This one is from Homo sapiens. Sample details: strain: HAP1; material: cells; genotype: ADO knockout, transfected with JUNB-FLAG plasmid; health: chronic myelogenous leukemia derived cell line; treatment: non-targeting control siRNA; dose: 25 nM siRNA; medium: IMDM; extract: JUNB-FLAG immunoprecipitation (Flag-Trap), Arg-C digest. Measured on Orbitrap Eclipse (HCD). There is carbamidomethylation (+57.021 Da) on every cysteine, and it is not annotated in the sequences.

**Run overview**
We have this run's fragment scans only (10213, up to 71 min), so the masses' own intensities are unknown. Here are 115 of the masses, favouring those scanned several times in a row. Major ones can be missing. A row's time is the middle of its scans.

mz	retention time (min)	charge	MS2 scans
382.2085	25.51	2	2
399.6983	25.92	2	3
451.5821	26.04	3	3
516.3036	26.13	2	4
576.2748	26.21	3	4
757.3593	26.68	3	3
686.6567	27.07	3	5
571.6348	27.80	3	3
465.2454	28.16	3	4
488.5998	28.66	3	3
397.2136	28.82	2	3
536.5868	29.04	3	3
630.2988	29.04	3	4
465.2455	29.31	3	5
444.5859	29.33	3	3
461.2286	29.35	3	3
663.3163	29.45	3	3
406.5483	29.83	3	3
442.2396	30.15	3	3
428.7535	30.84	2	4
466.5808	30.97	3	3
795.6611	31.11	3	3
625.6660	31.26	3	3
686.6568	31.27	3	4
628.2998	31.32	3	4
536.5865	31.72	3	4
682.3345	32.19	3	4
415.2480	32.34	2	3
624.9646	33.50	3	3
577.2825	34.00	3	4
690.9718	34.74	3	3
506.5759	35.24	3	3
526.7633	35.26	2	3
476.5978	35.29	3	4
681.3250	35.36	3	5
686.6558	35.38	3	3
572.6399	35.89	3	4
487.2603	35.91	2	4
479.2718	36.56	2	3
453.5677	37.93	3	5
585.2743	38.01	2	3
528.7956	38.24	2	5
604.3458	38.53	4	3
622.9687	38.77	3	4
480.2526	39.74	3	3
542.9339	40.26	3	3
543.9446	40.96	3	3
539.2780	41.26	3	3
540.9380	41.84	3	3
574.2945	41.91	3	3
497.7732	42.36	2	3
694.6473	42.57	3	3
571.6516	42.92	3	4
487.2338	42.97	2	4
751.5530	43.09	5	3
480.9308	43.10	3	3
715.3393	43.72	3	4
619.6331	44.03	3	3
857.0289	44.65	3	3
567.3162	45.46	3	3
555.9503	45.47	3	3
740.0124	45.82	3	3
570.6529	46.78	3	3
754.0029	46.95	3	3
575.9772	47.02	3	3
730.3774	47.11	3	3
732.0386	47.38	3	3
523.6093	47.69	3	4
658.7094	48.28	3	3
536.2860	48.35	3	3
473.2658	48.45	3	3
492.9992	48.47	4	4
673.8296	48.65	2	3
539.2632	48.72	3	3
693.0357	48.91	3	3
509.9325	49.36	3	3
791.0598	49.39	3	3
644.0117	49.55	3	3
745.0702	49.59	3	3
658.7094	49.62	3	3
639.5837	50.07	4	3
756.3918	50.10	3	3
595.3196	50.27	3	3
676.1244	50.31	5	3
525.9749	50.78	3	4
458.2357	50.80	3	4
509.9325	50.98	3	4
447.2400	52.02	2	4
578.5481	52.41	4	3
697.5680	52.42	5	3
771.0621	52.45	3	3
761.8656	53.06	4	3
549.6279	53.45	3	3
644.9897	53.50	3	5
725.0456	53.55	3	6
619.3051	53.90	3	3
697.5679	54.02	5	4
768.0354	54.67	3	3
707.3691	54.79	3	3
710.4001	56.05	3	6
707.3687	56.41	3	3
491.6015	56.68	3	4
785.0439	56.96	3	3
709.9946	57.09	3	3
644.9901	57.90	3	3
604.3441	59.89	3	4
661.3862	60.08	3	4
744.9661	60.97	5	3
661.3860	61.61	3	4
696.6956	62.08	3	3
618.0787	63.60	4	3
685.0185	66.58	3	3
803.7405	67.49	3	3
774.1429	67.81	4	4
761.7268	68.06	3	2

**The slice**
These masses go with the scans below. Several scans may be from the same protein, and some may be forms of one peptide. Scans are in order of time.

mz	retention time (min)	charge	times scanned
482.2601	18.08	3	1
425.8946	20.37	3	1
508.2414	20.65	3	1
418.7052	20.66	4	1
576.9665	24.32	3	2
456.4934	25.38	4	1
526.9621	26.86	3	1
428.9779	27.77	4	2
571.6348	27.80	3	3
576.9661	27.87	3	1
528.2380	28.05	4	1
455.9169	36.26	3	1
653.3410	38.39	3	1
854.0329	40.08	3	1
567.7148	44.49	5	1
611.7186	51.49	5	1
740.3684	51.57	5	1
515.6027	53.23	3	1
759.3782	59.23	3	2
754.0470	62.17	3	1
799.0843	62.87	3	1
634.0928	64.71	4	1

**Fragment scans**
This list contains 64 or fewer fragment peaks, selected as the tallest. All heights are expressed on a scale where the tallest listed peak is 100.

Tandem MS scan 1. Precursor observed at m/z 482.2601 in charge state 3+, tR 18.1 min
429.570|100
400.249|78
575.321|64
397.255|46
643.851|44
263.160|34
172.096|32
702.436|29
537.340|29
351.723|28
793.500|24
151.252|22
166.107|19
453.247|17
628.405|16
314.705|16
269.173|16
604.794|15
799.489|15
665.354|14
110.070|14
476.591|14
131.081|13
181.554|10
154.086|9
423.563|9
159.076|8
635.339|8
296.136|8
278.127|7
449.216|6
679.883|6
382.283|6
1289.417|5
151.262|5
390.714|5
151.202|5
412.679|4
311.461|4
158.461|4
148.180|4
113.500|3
Sequence: SAHARKETEFLR
Posterior probability: 90%
Alternatives: none
Matched peaks: 110.07: imm H; 131.08: a2; 159.08: b2; 278.13: b3-H2O; 296.14: b3; 390.71: b7^2+; 429.57: y10^3+; 453.25: y7-NH3^2+; 476.59: p-NH3^3+; 575.32: y9^2+; 635.34: y10-NH3^2+; 643.85: y10^2+; 665.35: y5

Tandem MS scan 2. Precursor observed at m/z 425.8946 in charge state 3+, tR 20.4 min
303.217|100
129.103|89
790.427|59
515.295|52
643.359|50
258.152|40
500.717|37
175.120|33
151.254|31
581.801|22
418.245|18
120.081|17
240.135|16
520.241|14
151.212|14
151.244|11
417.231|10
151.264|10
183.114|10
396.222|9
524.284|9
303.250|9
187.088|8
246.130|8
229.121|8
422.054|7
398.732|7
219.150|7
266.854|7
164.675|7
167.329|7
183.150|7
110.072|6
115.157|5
Sequence: LDEKFGAPDKR
Posterior probability: 99%
Alternatives: none
Matched peaks: 120.08: imm F; 175.12: y1; 229.12: b2; 258.15: y4^2+; 303.22: y2; 418.25: y3; 515.30: y4; 520.24: internal DEKF; 524.28: y9^2+; 581.80: y10^2+; 643.36: y6; 790.43: y7

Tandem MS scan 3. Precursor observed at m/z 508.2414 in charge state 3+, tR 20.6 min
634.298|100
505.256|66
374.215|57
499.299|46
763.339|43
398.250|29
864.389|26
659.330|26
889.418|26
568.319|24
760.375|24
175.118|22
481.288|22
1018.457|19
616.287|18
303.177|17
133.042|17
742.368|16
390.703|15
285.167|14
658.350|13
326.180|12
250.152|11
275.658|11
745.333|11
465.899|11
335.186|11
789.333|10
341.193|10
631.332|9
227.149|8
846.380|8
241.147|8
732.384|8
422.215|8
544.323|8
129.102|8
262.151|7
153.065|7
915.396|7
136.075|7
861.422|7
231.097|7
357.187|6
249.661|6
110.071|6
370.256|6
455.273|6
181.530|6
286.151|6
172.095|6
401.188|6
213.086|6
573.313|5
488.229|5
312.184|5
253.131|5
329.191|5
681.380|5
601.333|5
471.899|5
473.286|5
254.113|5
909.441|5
Sequence: RQLTCTEEMAQR
Posterior probability: 99%
Alternatives: none
Matched peaks: 133.04: imm C(cam); 175.12: y1; 213.09: internal TE-H2O; 231.10: internal TE; 241.15: b4-H2O^2+; 250.15: b4^2+; 253.13: y4^2+; 285.17: b2; 286.15: y2-NH3; 303.18: y2; 357.19: y3-NH3; 370.26: a3; 374.22: y3; 398.25: b3; 481.29: b4-H2O; 488.23: y4-NH3; 499.30: b4; 505.26: y4; 616.29: y5-H2O; 631.33: a5; 634.30: y5; 659.33: b5; 732.38: a6; 742.37: b6-H2O; 745.33: y6-H2O; 760.38: b6; 763.34: y6; 846.38: y7-H2O; 861.42: a7; 864.39: y7; 889.42: b7; 1018.46: b8

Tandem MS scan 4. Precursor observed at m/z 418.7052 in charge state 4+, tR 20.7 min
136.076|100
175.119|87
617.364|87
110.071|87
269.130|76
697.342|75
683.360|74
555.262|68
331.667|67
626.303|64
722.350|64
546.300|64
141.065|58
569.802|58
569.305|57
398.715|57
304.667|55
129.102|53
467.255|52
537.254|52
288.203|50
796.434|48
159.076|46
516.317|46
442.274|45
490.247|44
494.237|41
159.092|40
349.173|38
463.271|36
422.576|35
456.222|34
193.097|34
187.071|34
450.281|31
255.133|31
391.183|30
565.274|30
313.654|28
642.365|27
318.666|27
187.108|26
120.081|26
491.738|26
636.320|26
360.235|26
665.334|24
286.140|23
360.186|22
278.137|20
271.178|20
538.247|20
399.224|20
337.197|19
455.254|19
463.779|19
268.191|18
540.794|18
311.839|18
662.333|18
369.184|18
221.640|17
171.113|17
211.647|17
Sequence: GEQGYGFHLHGEKGR
Posterior probability: 99%
Alternatives: none
Matched peaks: 110.07: imm H; 120.08: imm F; 136.08: imm Y; 159.08: a2; 175.12: y1; 187.07: b2; 311.84: y8^3+; 360.24: y3; 467.26: y8^2+; 540.79: y9^2+; 546.30: y5; 569.31: y10^2+; 569.80: y10^2+ 13C; 683.36: y6; 796.43: y7

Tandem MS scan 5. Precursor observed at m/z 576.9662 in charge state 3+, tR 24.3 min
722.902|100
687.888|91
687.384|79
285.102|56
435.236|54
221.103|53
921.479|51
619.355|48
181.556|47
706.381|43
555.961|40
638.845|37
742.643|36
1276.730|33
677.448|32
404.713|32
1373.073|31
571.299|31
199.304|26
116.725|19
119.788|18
Sequence: M(ox)HAPGKGLSQSALPYR
Posterior probability: 90%
Alternatives: none
Matched peaks: 221.10: b2-CH4SO; 285.10: b2; 404.71: b8^2+; 435.24: y3; 571.30: p-NH3^3+; 619.36: y5; 638.85: y12^2+; 687.38: y13^2+; 687.89: y13^2+ 13C; 706.38: y6; 722.90: y14^2+; 921.48: y8

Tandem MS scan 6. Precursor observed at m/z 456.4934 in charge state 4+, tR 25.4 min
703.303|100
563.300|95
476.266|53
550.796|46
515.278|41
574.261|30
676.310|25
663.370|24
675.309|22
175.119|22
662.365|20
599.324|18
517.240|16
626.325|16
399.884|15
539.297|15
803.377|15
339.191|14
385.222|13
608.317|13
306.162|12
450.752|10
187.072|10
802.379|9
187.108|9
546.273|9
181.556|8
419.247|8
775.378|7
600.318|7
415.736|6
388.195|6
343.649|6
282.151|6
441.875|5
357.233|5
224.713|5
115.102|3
Sequence: RVEPGSPAEAAALRAGDR
Posterior probability: 90%
Alternatives: none
Matched peaks: 175.12: y1; 385.22: b3; 399.88: y12^3+; 450.75: y9^2+; 515.28: y10^2+; 539.30: b5; 550.80: y11^2+; 599.32: y12^2+; 608.32: b6-H2O; 626.33: b6
Another precursor seems to contribute: SRSGEGEVSGLMR, 3+, precursor 455.56. Ions: 306.16: y2; 388.20: b4; 419.25: y3; 476.27: y4; 517.24: b5; 563.30: y5; 574.26: b6; 662.37: y6; 703.30: b7

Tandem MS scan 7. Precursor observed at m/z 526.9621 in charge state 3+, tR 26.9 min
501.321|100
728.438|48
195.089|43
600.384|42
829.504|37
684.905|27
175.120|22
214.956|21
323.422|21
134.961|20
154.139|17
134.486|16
Sequence: GHEQKGLTGAVGGVIR
Posterior probability: 90%
Alternatives: none
Matched peaks: 175.12: y1; 195.09: b2; 501.32: y5; 600.38: y6; 728.44: y8; 829.50: y9

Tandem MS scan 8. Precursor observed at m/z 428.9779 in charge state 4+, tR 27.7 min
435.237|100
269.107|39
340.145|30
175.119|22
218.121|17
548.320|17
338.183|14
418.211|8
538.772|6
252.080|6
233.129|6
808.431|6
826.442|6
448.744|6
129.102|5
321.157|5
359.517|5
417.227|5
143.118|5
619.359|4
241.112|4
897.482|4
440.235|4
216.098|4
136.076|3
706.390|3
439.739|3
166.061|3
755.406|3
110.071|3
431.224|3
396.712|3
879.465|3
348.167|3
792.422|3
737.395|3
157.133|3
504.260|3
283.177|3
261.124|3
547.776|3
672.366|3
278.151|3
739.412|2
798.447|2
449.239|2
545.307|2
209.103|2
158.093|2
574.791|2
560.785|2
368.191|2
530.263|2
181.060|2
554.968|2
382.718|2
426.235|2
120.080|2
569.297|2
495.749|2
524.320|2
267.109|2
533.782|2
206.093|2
Relative to scan 5, the neutral mass is about 15.99 Da lighter. Shared peaks include that scan's y3, y5 and y6. Shifted by that mass, divided by the ion's charge: that scan's b2 to 269.11, b8^2+ to 396.71.
Sequence: MHAPGKGLSQSALPYR
Posterior probability: 99%
Alternatives: none
Matched peaks: 110.07: imm H; 136.08: imm Y; 158.09: y1-NH3; 175.12: y1; 209.10: internal HA; 216.10: internal SQ; 218.12: y3^2+; 233.13: internal PY-CO; 241.11: a2; 261.12: internal PY; 269.11: b2; 283.18: internal PGK; 321.16: y2-NH3; 338.18: y2; 340.15: b3; 396.71: b8^2+; 417.23: y3-H2O; 418.21: y3-NH3; 426.24: y12^3+; 431.22: b9-H2O^2+; 435.24: y3; 440.24: b9^2+; 495.75: b10-NH3^2+; 504.26: b10^2+; 538.77: b11-H2O^2+; 547.78: b11^2+; 548.32: y4; 619.36: y5; 706.39: y6; 792.42: b8

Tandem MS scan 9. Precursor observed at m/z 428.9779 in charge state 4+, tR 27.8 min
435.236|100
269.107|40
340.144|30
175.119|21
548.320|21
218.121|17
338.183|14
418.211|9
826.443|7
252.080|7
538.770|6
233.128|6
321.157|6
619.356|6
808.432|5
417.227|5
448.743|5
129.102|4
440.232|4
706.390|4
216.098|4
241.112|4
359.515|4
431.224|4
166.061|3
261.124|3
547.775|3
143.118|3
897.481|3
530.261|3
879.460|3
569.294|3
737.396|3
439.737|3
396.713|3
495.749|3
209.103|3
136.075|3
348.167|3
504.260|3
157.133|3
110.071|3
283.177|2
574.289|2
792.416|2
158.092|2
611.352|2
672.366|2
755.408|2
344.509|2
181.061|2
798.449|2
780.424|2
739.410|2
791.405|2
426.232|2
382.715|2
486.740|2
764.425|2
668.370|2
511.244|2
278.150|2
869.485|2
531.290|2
The same precursor as scan 8 and at about the same time. Shared peaks include scan 8's b11^2+, y1, y2, y3, y3^2+, y4, y5 and y6.
Sequence: MHAPGKGLSQSALPYR
Posterior probability: 99%
Alternatives: none
Matched peaks: 110.07: imm H; 136.08: imm Y; 158.09: y1-NH3; 175.12: y1; 209.10: internal HA; 216.10: internal SQ; 218.12: y3^2+; 233.13: internal PY-CO; 241.11: a2; 261.12: internal PY; 269.11: b2; 283.18: internal PGK; 321.16: y2-NH3; 338.18: y2; 340.14: b3; 396.71: b8^2+; 417.23: y3-H2O; 418.21: y3-NH3; 431.22: b9-H2O^2+; 435.24: y3; 440.23: b9^2+; 495.75: b10-NH3^2+; 504.26: b10^2+; 531.29: y4-NH3; 538.77: b11-H2O^2+; 547.78: b11^2+; 548.32: y4; 574.29: b12-H2O^2+; 619.36: y5; 706.39: y6; 764.43: a8; 792.42: b8

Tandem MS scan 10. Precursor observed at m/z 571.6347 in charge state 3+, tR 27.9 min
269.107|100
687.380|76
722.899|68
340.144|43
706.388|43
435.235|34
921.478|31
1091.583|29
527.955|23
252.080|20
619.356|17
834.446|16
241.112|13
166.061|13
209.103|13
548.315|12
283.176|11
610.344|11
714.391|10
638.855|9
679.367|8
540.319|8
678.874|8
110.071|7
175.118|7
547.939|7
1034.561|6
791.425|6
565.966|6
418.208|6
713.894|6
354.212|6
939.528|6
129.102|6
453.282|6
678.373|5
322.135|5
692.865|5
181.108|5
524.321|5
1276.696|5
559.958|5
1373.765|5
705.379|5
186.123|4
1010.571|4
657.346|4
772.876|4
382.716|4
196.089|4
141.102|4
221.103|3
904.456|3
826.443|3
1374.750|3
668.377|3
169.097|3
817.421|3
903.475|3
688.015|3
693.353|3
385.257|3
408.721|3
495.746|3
Same neutral mass as scan 8, at another charge and at about the same time. The peaks in common include that scan's b2, b3, y1, y3, y4, y5 and y6.
Sequence: MHAPGKGLSQSALPYR
Posterior probability: 99%
Alternatives: none
Matched peaks: 110.07: imm H; 141.10: internal AP-CO; 169.10: internal AP; 175.12: y1; 181.11: internal HA-CO; 186.12: internal GK; 209.10: internal HA; 241.11: a2; 269.11: b2; 283.18: internal PGK; 322.14: b3-H2O; 340.14: b3; 354.21: internal APGK; 408.72: y7-H2O^2+; 418.21: y3-NH3; 435.24: y3; 453.28: internal PGKGL; 495.75: b10-NH3^2+; 527.96: y15^3+; 548.32: y4; 610.34: y11^2+; 619.36: y5; 638.86: y12^2+; 678.37: y13-H2O^2+; 678.87: y13-NH3^2+; 687.38: y13^2+; 706.39: y6; 713.89: y14-H2O^2+; 714.39: y14-NH3^2+; 722.90: y14^2+; 791.43: y15^2+; 817.42: y7-NH3; 834.45: y7; 903.48: y8-H2O; 904.46: y8-NH3; 921.48: y8; 1034.56: y9; 1091.58: y10; 1276.70: y12

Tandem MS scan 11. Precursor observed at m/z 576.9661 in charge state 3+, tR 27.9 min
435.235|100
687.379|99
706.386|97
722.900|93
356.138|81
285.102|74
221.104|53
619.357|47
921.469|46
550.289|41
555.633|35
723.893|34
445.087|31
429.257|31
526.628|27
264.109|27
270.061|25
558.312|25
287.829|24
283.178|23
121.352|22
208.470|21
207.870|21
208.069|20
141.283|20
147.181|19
The same precursor as scan 5, but 4 min later. Shared peaks include that scan's b2, y3, y5, y6, y8, y13^2+ and y14^2+.
Sequence: M(ox)HAPGKGLSQSALPYR
Posterior probability: 90%
Alternatives: none
Matched peaks: 221.10: b2-CH4SO; 283.18: internal PGK; 285.10: b2; 356.14: b3; 435.24: y3; 555.63: p-CH4SO^3+; 619.36: y5; 687.38: y13^2+; 706.39: y6; 722.90: y14^2+; 921.47: y8

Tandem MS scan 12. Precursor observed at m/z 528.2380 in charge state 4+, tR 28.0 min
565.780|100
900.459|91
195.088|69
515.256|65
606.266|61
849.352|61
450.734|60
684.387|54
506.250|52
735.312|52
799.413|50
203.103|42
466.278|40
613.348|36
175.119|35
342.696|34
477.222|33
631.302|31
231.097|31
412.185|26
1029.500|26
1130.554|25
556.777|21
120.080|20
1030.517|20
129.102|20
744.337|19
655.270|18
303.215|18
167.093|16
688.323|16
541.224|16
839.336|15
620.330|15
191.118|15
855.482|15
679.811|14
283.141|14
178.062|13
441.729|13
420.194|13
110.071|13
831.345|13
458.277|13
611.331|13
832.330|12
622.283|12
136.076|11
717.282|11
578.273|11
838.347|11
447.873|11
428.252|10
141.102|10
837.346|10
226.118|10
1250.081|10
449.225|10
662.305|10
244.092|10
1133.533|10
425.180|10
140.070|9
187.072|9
Sequence: GHPAGGEENMTETDAFYKR
Posterior probability: 99%
Alternatives: none
Matched peaks: 110.07: imm H; 120.08: imm F; 136.08: imm Y; 167.09: a2; 175.12: y1; 187.07: internal GE; 195.09: b2; 203.10: internal TE-CO; 226.12: internal PAG; 231.10: internal TE; 244.09: internal EN; 283.14: internal PAGG; 303.22: y2; 342.70: y5^2+; 412.19: internal PAGGE; 425.18: b9^2+; 441.73: y7-H2O^2+; 449.23: a6; 450.73: y7^2+; 466.28: y3; 477.22: b6; 506.25: y8-H2O^2+; 515.26: y8^2+; 541.22: b11^2+; 556.78: y9-H2O^2+; 565.78: y9^2+; 578.27: a7; 606.27: b7; 613.35: y4; 631.30: y10^2+; 679.81: y11-NH3^2+; 684.39: y5; 688.32: y11^2+; 735.31: b8; 744.34: y12-NH3^2+; 799.41: y6; 831.35: b9-H2O; 832.33: b9-NH3; 849.35: b9; 900.46: y7; 1029.50: y8; 1130.55: y9

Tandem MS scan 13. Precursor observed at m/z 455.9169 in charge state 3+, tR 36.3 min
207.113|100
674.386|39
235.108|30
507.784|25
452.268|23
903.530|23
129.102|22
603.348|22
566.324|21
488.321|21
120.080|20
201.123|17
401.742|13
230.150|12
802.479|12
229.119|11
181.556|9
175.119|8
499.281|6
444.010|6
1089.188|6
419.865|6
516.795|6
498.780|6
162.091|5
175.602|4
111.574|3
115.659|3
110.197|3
Sequence: SFVETKADSIIR
Posterior probability: 99%
Alternatives: none
Matched peaks: 120.08: imm F; 175.12: y1; 201.12: internal SI; 207.11: a2; 229.12: internal VE; 230.15: internal TK; 235.11: b2; 401.74: y7^2+; 452.27: y8^2+; 488.32: y4; 507.78: y9-H2O^2+; 516.80: y9^2+; 566.32: y10^2+; 603.35: y5; 674.39: y6; 802.48: y7; 903.53: y8

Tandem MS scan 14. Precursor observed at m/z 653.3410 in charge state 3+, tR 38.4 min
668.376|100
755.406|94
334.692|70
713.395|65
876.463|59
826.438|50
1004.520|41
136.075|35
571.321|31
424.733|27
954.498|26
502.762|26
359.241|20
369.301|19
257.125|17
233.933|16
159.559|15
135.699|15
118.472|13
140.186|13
Sequence: TQRVDLYQQASPPDALR
Posterior probability: 99%
Alternatives: none
Matched peaks: 136.08: imm Y; 257.13: internal QQ; 334.69: y6^2+; 359.24: y3; 502.76: b8^2+; 571.32: y5; 668.38: y6; 713.40: b6; 755.41: y7; 826.44: y8; 876.46: b7; 954.50: y9; 1004.52: b8

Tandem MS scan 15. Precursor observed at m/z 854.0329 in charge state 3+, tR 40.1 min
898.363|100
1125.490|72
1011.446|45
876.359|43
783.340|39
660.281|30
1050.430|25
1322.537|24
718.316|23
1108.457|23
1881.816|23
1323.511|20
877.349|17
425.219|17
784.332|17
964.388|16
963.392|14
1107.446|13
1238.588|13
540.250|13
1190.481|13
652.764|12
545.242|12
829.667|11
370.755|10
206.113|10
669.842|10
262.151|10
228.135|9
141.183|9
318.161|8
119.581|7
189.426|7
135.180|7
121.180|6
Sequence: RSWDDSESSGTNLNIDNEDYSR
Posterior probability: 99%
Alternatives: none
Matched peaks: 228.14: internal NL; 262.15: y2; 425.22: y3; 540.25: y4; 652.76: b12-H2O^2+; 660.28: b5; 718.32: b13^2+; 783.34: y6; 876.36: b7; 898.36: y7; 963.39: b8; 964.39: b8 13C; 1011.45: y8; 1050.43: b9; 1107.45: b10; 1108.46: y9-NH3; 1125.49: y9; 1190.48: b11-H2O; 1238.59: y10; 1322.54: b12

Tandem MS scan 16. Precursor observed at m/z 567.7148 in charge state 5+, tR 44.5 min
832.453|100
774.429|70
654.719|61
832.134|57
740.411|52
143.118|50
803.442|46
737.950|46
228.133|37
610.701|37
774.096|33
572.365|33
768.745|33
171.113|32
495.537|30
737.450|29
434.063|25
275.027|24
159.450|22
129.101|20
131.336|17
Sequence: unidentified

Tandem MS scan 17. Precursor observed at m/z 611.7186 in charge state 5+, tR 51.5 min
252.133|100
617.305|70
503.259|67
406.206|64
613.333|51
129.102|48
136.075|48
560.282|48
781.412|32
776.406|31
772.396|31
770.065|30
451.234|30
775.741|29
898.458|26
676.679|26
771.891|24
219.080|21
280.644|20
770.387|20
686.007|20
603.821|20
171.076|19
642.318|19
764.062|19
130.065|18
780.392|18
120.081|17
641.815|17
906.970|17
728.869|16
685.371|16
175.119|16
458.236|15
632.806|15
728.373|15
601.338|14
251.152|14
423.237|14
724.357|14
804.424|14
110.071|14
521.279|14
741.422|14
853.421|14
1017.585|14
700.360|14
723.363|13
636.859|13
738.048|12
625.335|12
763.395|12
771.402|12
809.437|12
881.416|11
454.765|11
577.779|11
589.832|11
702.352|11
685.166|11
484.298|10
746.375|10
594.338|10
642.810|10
Sequence: AELHPVELKPFQDYQKLSSNLGGPGSSR
Posterior probability: 90%
Alternatives: none
Matched peaks: 110.07: imm H; 120.08: imm F; 136.08: imm Y; 175.12: y1; 251.15: internal LH; 252.13: y5^2+; 280.64: y6^2+; 406.21: y4; 423.24: a4; 451.23: b4; 503.26: y5; 560.28: y6; 617.31: y7; 685.37: y14-H2O^2+; 775.74: b20^3+; 776.41: b7; 898.46: b15^2+; 1017.59: b9

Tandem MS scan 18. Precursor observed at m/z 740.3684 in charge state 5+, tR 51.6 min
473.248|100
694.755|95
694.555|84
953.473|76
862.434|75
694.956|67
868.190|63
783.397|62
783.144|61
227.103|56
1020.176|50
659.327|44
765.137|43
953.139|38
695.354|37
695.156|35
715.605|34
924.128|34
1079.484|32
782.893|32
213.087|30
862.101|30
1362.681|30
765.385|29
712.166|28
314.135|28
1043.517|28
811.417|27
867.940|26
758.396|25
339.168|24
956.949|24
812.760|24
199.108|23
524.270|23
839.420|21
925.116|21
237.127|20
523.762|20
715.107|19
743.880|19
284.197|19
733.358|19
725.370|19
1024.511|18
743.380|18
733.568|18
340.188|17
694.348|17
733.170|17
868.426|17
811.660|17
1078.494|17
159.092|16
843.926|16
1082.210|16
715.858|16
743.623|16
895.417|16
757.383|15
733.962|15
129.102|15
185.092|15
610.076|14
Sequence: none found

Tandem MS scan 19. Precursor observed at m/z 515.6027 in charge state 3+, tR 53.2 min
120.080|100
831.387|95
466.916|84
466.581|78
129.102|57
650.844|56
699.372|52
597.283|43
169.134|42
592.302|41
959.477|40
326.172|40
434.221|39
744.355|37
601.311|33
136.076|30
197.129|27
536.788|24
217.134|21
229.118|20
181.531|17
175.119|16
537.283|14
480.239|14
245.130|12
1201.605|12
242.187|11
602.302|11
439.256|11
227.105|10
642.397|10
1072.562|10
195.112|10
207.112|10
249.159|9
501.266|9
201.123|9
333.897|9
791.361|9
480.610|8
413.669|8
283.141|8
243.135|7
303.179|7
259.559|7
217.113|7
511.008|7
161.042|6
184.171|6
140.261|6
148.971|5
Sequence: FPVEIKSFYMQR
Posterior probability: 99%
Alternatives: none
Matched peaks: 120.08: imm F; 136.08: imm Y; 169.13: internal PV-CO; 175.12: y1; 197.13: internal PV; 201.12: internal VE-CO; 217.13: a2; 229.12: internal VE; 242.19: internal IK; 243.14: internal EI; 245.13: b2; 303.18: y2; 326.17: internal PVE; 434.22: y3; 439.26: internal PVEI; 466.58: y11^3+; 466.92: y11^3+ 13C; 480.24: y7^2+; 536.79: y8^2+; 592.30: y9-H2O^2+; 597.28: y4; 601.31: y9^2+; 650.84: y10^2+; 699.37: y11^2+; 744.36: y5; 831.39: y6; 959.48: y7; 1072.56: y8; 1201.61: y9

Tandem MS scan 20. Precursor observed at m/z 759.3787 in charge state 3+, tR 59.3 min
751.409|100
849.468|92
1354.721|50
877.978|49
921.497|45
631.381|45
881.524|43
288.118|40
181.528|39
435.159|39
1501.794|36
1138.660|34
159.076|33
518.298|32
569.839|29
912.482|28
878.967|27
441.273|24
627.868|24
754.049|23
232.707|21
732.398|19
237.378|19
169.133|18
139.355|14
Sequence: TGEM(ox)SGPVFTDSGIHIILRTE
Posterior probability: 99%
Alternatives: none
Matched peaks: 159.08: b2; 288.12: b3; 435.16: b4; 518.30: y4; 569.84: y10^2+; 631.38: y5; 751.41: y13^2+; 849.47: y15^2+; 877.98: y16^2+; 881.52: y7; 912.48: y17-H2O^2+; 921.50: y17^2+; 1138.66: y10; 1354.72: y12; 1501.79: y13

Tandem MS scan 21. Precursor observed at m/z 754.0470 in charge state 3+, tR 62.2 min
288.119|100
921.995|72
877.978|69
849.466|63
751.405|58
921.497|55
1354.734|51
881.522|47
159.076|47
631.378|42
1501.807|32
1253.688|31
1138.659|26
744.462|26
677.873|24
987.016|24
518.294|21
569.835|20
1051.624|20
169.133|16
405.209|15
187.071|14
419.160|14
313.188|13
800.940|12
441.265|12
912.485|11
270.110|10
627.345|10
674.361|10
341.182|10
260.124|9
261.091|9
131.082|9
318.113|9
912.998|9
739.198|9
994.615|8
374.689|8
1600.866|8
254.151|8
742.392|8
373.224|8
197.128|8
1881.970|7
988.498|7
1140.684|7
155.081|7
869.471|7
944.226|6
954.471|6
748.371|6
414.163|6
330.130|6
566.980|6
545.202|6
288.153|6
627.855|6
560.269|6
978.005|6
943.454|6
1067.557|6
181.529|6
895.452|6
Relative to scan 20, this peptide measures about 16.00 Da lighter. Shared peaks include that scan's y10, y10^2+, y12, y13, y13^2+, y15^2+, y16^2+ and y17^2+. Moved by the same mass: scan 20's b4 to 419.16.
Sequence: TGEMSGPVFTDSGIHIILRTE
Posterior probability: 99%
Alternatives: none
Matched peaks: 131.08: a2; 155.08: internal GP; 159.08: b2; 169.13: internal PV-CO; 187.07: internal GE; 197.13: internal PV; 254.15: internal GPV; 260.12: a3; 261.09: internal EM; 270.11: b3-H2O; 288.12: b3; 318.11: internal GEM; 341.18: internal SGPV; 405.21: y3; 419.16: b4; 441.27: y7^2+; 518.29: y4; 545.20: b6-H2O; 560.27: internal PVFTD; 569.84: y10^2+; 627.35: y11^2+; 631.38: y5; 677.87: y12^2+; 744.46: y6; 748.37: p-NH3^3+; 751.41: y13^2+; 800.94: y14^2+; 849.47: y15^2+; 869.47: y16-NH3^2+; 877.98: y16^2+; 881.52: y7; 912.49: y17-H2O^2+; 921.50: y17^2+; 922.00: y17^2+ 13C; 978.01: y18-H2O^2+; 987.02: y18^2+; 994.62: y8; 1051.62: y9; 1138.66: y10; 1253.69: y11; 1354.73: y12; 1501.81: y13; 1600.87: y14

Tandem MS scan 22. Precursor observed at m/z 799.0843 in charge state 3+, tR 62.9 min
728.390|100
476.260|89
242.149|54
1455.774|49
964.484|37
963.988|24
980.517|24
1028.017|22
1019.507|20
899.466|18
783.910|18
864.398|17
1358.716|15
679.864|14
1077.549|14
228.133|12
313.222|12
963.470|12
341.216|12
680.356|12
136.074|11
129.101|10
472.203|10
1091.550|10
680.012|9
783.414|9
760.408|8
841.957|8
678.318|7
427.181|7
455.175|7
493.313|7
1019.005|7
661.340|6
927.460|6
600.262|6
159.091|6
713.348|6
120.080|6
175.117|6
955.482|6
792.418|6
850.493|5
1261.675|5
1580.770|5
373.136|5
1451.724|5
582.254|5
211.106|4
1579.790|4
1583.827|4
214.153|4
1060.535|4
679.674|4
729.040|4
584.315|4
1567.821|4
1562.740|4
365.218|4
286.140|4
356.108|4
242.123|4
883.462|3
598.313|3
Sequence: AGIVQEDVQPPGLKVWSDPFGR
Posterior probability: 99%
Alternatives: none
Matched peaks: 120.08: imm F; 159.09: imm W; 175.12: y1; 214.15: a3; 228.13: internal VQ; 242.15: b3; 313.22: a4; 341.22: b4; 365.22: internal PPGL; 373.14: internal QED; 472.20: internal VQED; 476.26: y4; 493.31: internal PPGLK; 598.31: b6; 678.32: y6; 679.86: y12^2+; 713.35: b7; 728.39: y13^2+; 783.41: y14-H2O^2+; 783.91: y14-NH3^2+; 792.42: y14^2+; 841.96: y15^2+; 864.40: y7; 899.47: y16^2+; 955.48: y17-NH3^2+; 963.47: y8; 963.99: y17^2+; 964.48: y17^2+ 13C; 1019.01: y18-H2O^2+; 1019.51: b10-H2O; 1028.02: y18^2+; 1077.55: y19^2+; 1091.55: y9; 1261.68: y11; 1358.72: y12; 1455.77: y13; 1583.83: y14

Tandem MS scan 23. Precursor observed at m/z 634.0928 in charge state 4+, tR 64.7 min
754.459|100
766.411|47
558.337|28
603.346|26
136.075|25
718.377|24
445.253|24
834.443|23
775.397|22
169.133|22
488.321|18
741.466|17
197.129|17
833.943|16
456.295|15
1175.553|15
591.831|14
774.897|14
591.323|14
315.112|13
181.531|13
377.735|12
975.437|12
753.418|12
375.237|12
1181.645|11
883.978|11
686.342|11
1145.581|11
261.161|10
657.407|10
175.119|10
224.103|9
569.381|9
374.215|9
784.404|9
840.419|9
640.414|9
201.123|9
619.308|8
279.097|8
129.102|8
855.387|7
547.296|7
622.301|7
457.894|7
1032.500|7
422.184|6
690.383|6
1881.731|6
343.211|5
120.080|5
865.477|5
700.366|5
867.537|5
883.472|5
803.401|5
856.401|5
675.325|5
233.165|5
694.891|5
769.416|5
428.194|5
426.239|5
Sequence: LPKETPGQHFEGLNMLTALLAPR
Posterior probability: 90%
Alternatives: none
Matched peaks: 120.08: imm F; 175.12: y1; 343.21: y3; 426.24: b8^2+; 456.30: y4; 569.38: y5; 640.41: y6; 741.47: y7; 774.90: b14^2+; 775.40: b14^2+ 13C; 834.44: b8-NH3; 840.42: b15^2+

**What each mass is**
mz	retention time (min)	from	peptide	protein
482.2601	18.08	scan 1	SAHARKETEFLR	STK38
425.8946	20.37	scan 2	LDEKFGAPDKR	PRRC2A
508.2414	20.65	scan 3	RQLTCTEEMAQR	NHERF2
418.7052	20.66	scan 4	GEQGYGFHLHGEKGR	NHERF2
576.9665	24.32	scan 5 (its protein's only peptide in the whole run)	M(ox)HAPGKGLSQSALPYR	RPS13 (rests on one peptide)
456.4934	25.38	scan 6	RVEPGSPAEAAALRAGDR	NHERF2
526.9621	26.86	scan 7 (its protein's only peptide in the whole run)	GHEQKGLTGAVGGVIR	ATG2A (rests on one peptide)
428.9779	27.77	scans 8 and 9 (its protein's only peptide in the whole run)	MHAPGKGLSQSALPYR	RPS13 (rests on one peptide)
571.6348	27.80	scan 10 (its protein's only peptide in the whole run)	MHAPGKGLSQSALPYR	RPS13 (rests on one peptide)
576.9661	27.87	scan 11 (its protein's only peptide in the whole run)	M(ox)HAPGKGLSQSALPYR	RPS13 (rests on one peptide)
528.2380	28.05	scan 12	GHPAGGEENMTETDAFYKR	CASP6
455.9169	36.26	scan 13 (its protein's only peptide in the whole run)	SFVETKADSIIR	PLCG2 (rests on one peptide)
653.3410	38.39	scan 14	TQRVDLYQQASPPDALR	PRRC2A
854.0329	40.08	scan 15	RSWDDSESSGTNLNIDNEDYSR	PJA1
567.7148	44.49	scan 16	unknown	-
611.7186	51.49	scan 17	AELHPVELKPFQDYQKLSSNLGGPGSSR	PRRC2A
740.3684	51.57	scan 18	unknown	-
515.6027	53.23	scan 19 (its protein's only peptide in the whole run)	FPVEIKSFYMQR	NARS1 (rests on one peptide)
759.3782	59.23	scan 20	TGEM(ox)SGPVFTDSGIHIILRTE	PIN1
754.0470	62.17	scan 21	TGEMSGPVFTDSGIHIILRTE	PIN1
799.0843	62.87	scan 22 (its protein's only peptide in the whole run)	AGIVQEDVQPPGLKVWSDPFGR	SMIM20 (rests on one peptide)
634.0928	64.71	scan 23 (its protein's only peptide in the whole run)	LPKETPGQHFEGLNMLTALLAPR	SHQ1 (rests on one peptide)

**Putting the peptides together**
- Scans 2, 14 and 17: 3 peptides of Protein PRRC2A (PRRC2A, P48634). These scans cover residues 493-503, 2048-2075 and 2103-2119 of its 2157 residues.
- Scans 3, 4 and 6: 3 peptides of Na(+)/H(+) exchange regulatory cofactor NHE-RF2 (NHERF2, Q15599). These scans cover residues 17-31, 38-55 and 99-110 of its 337 residues.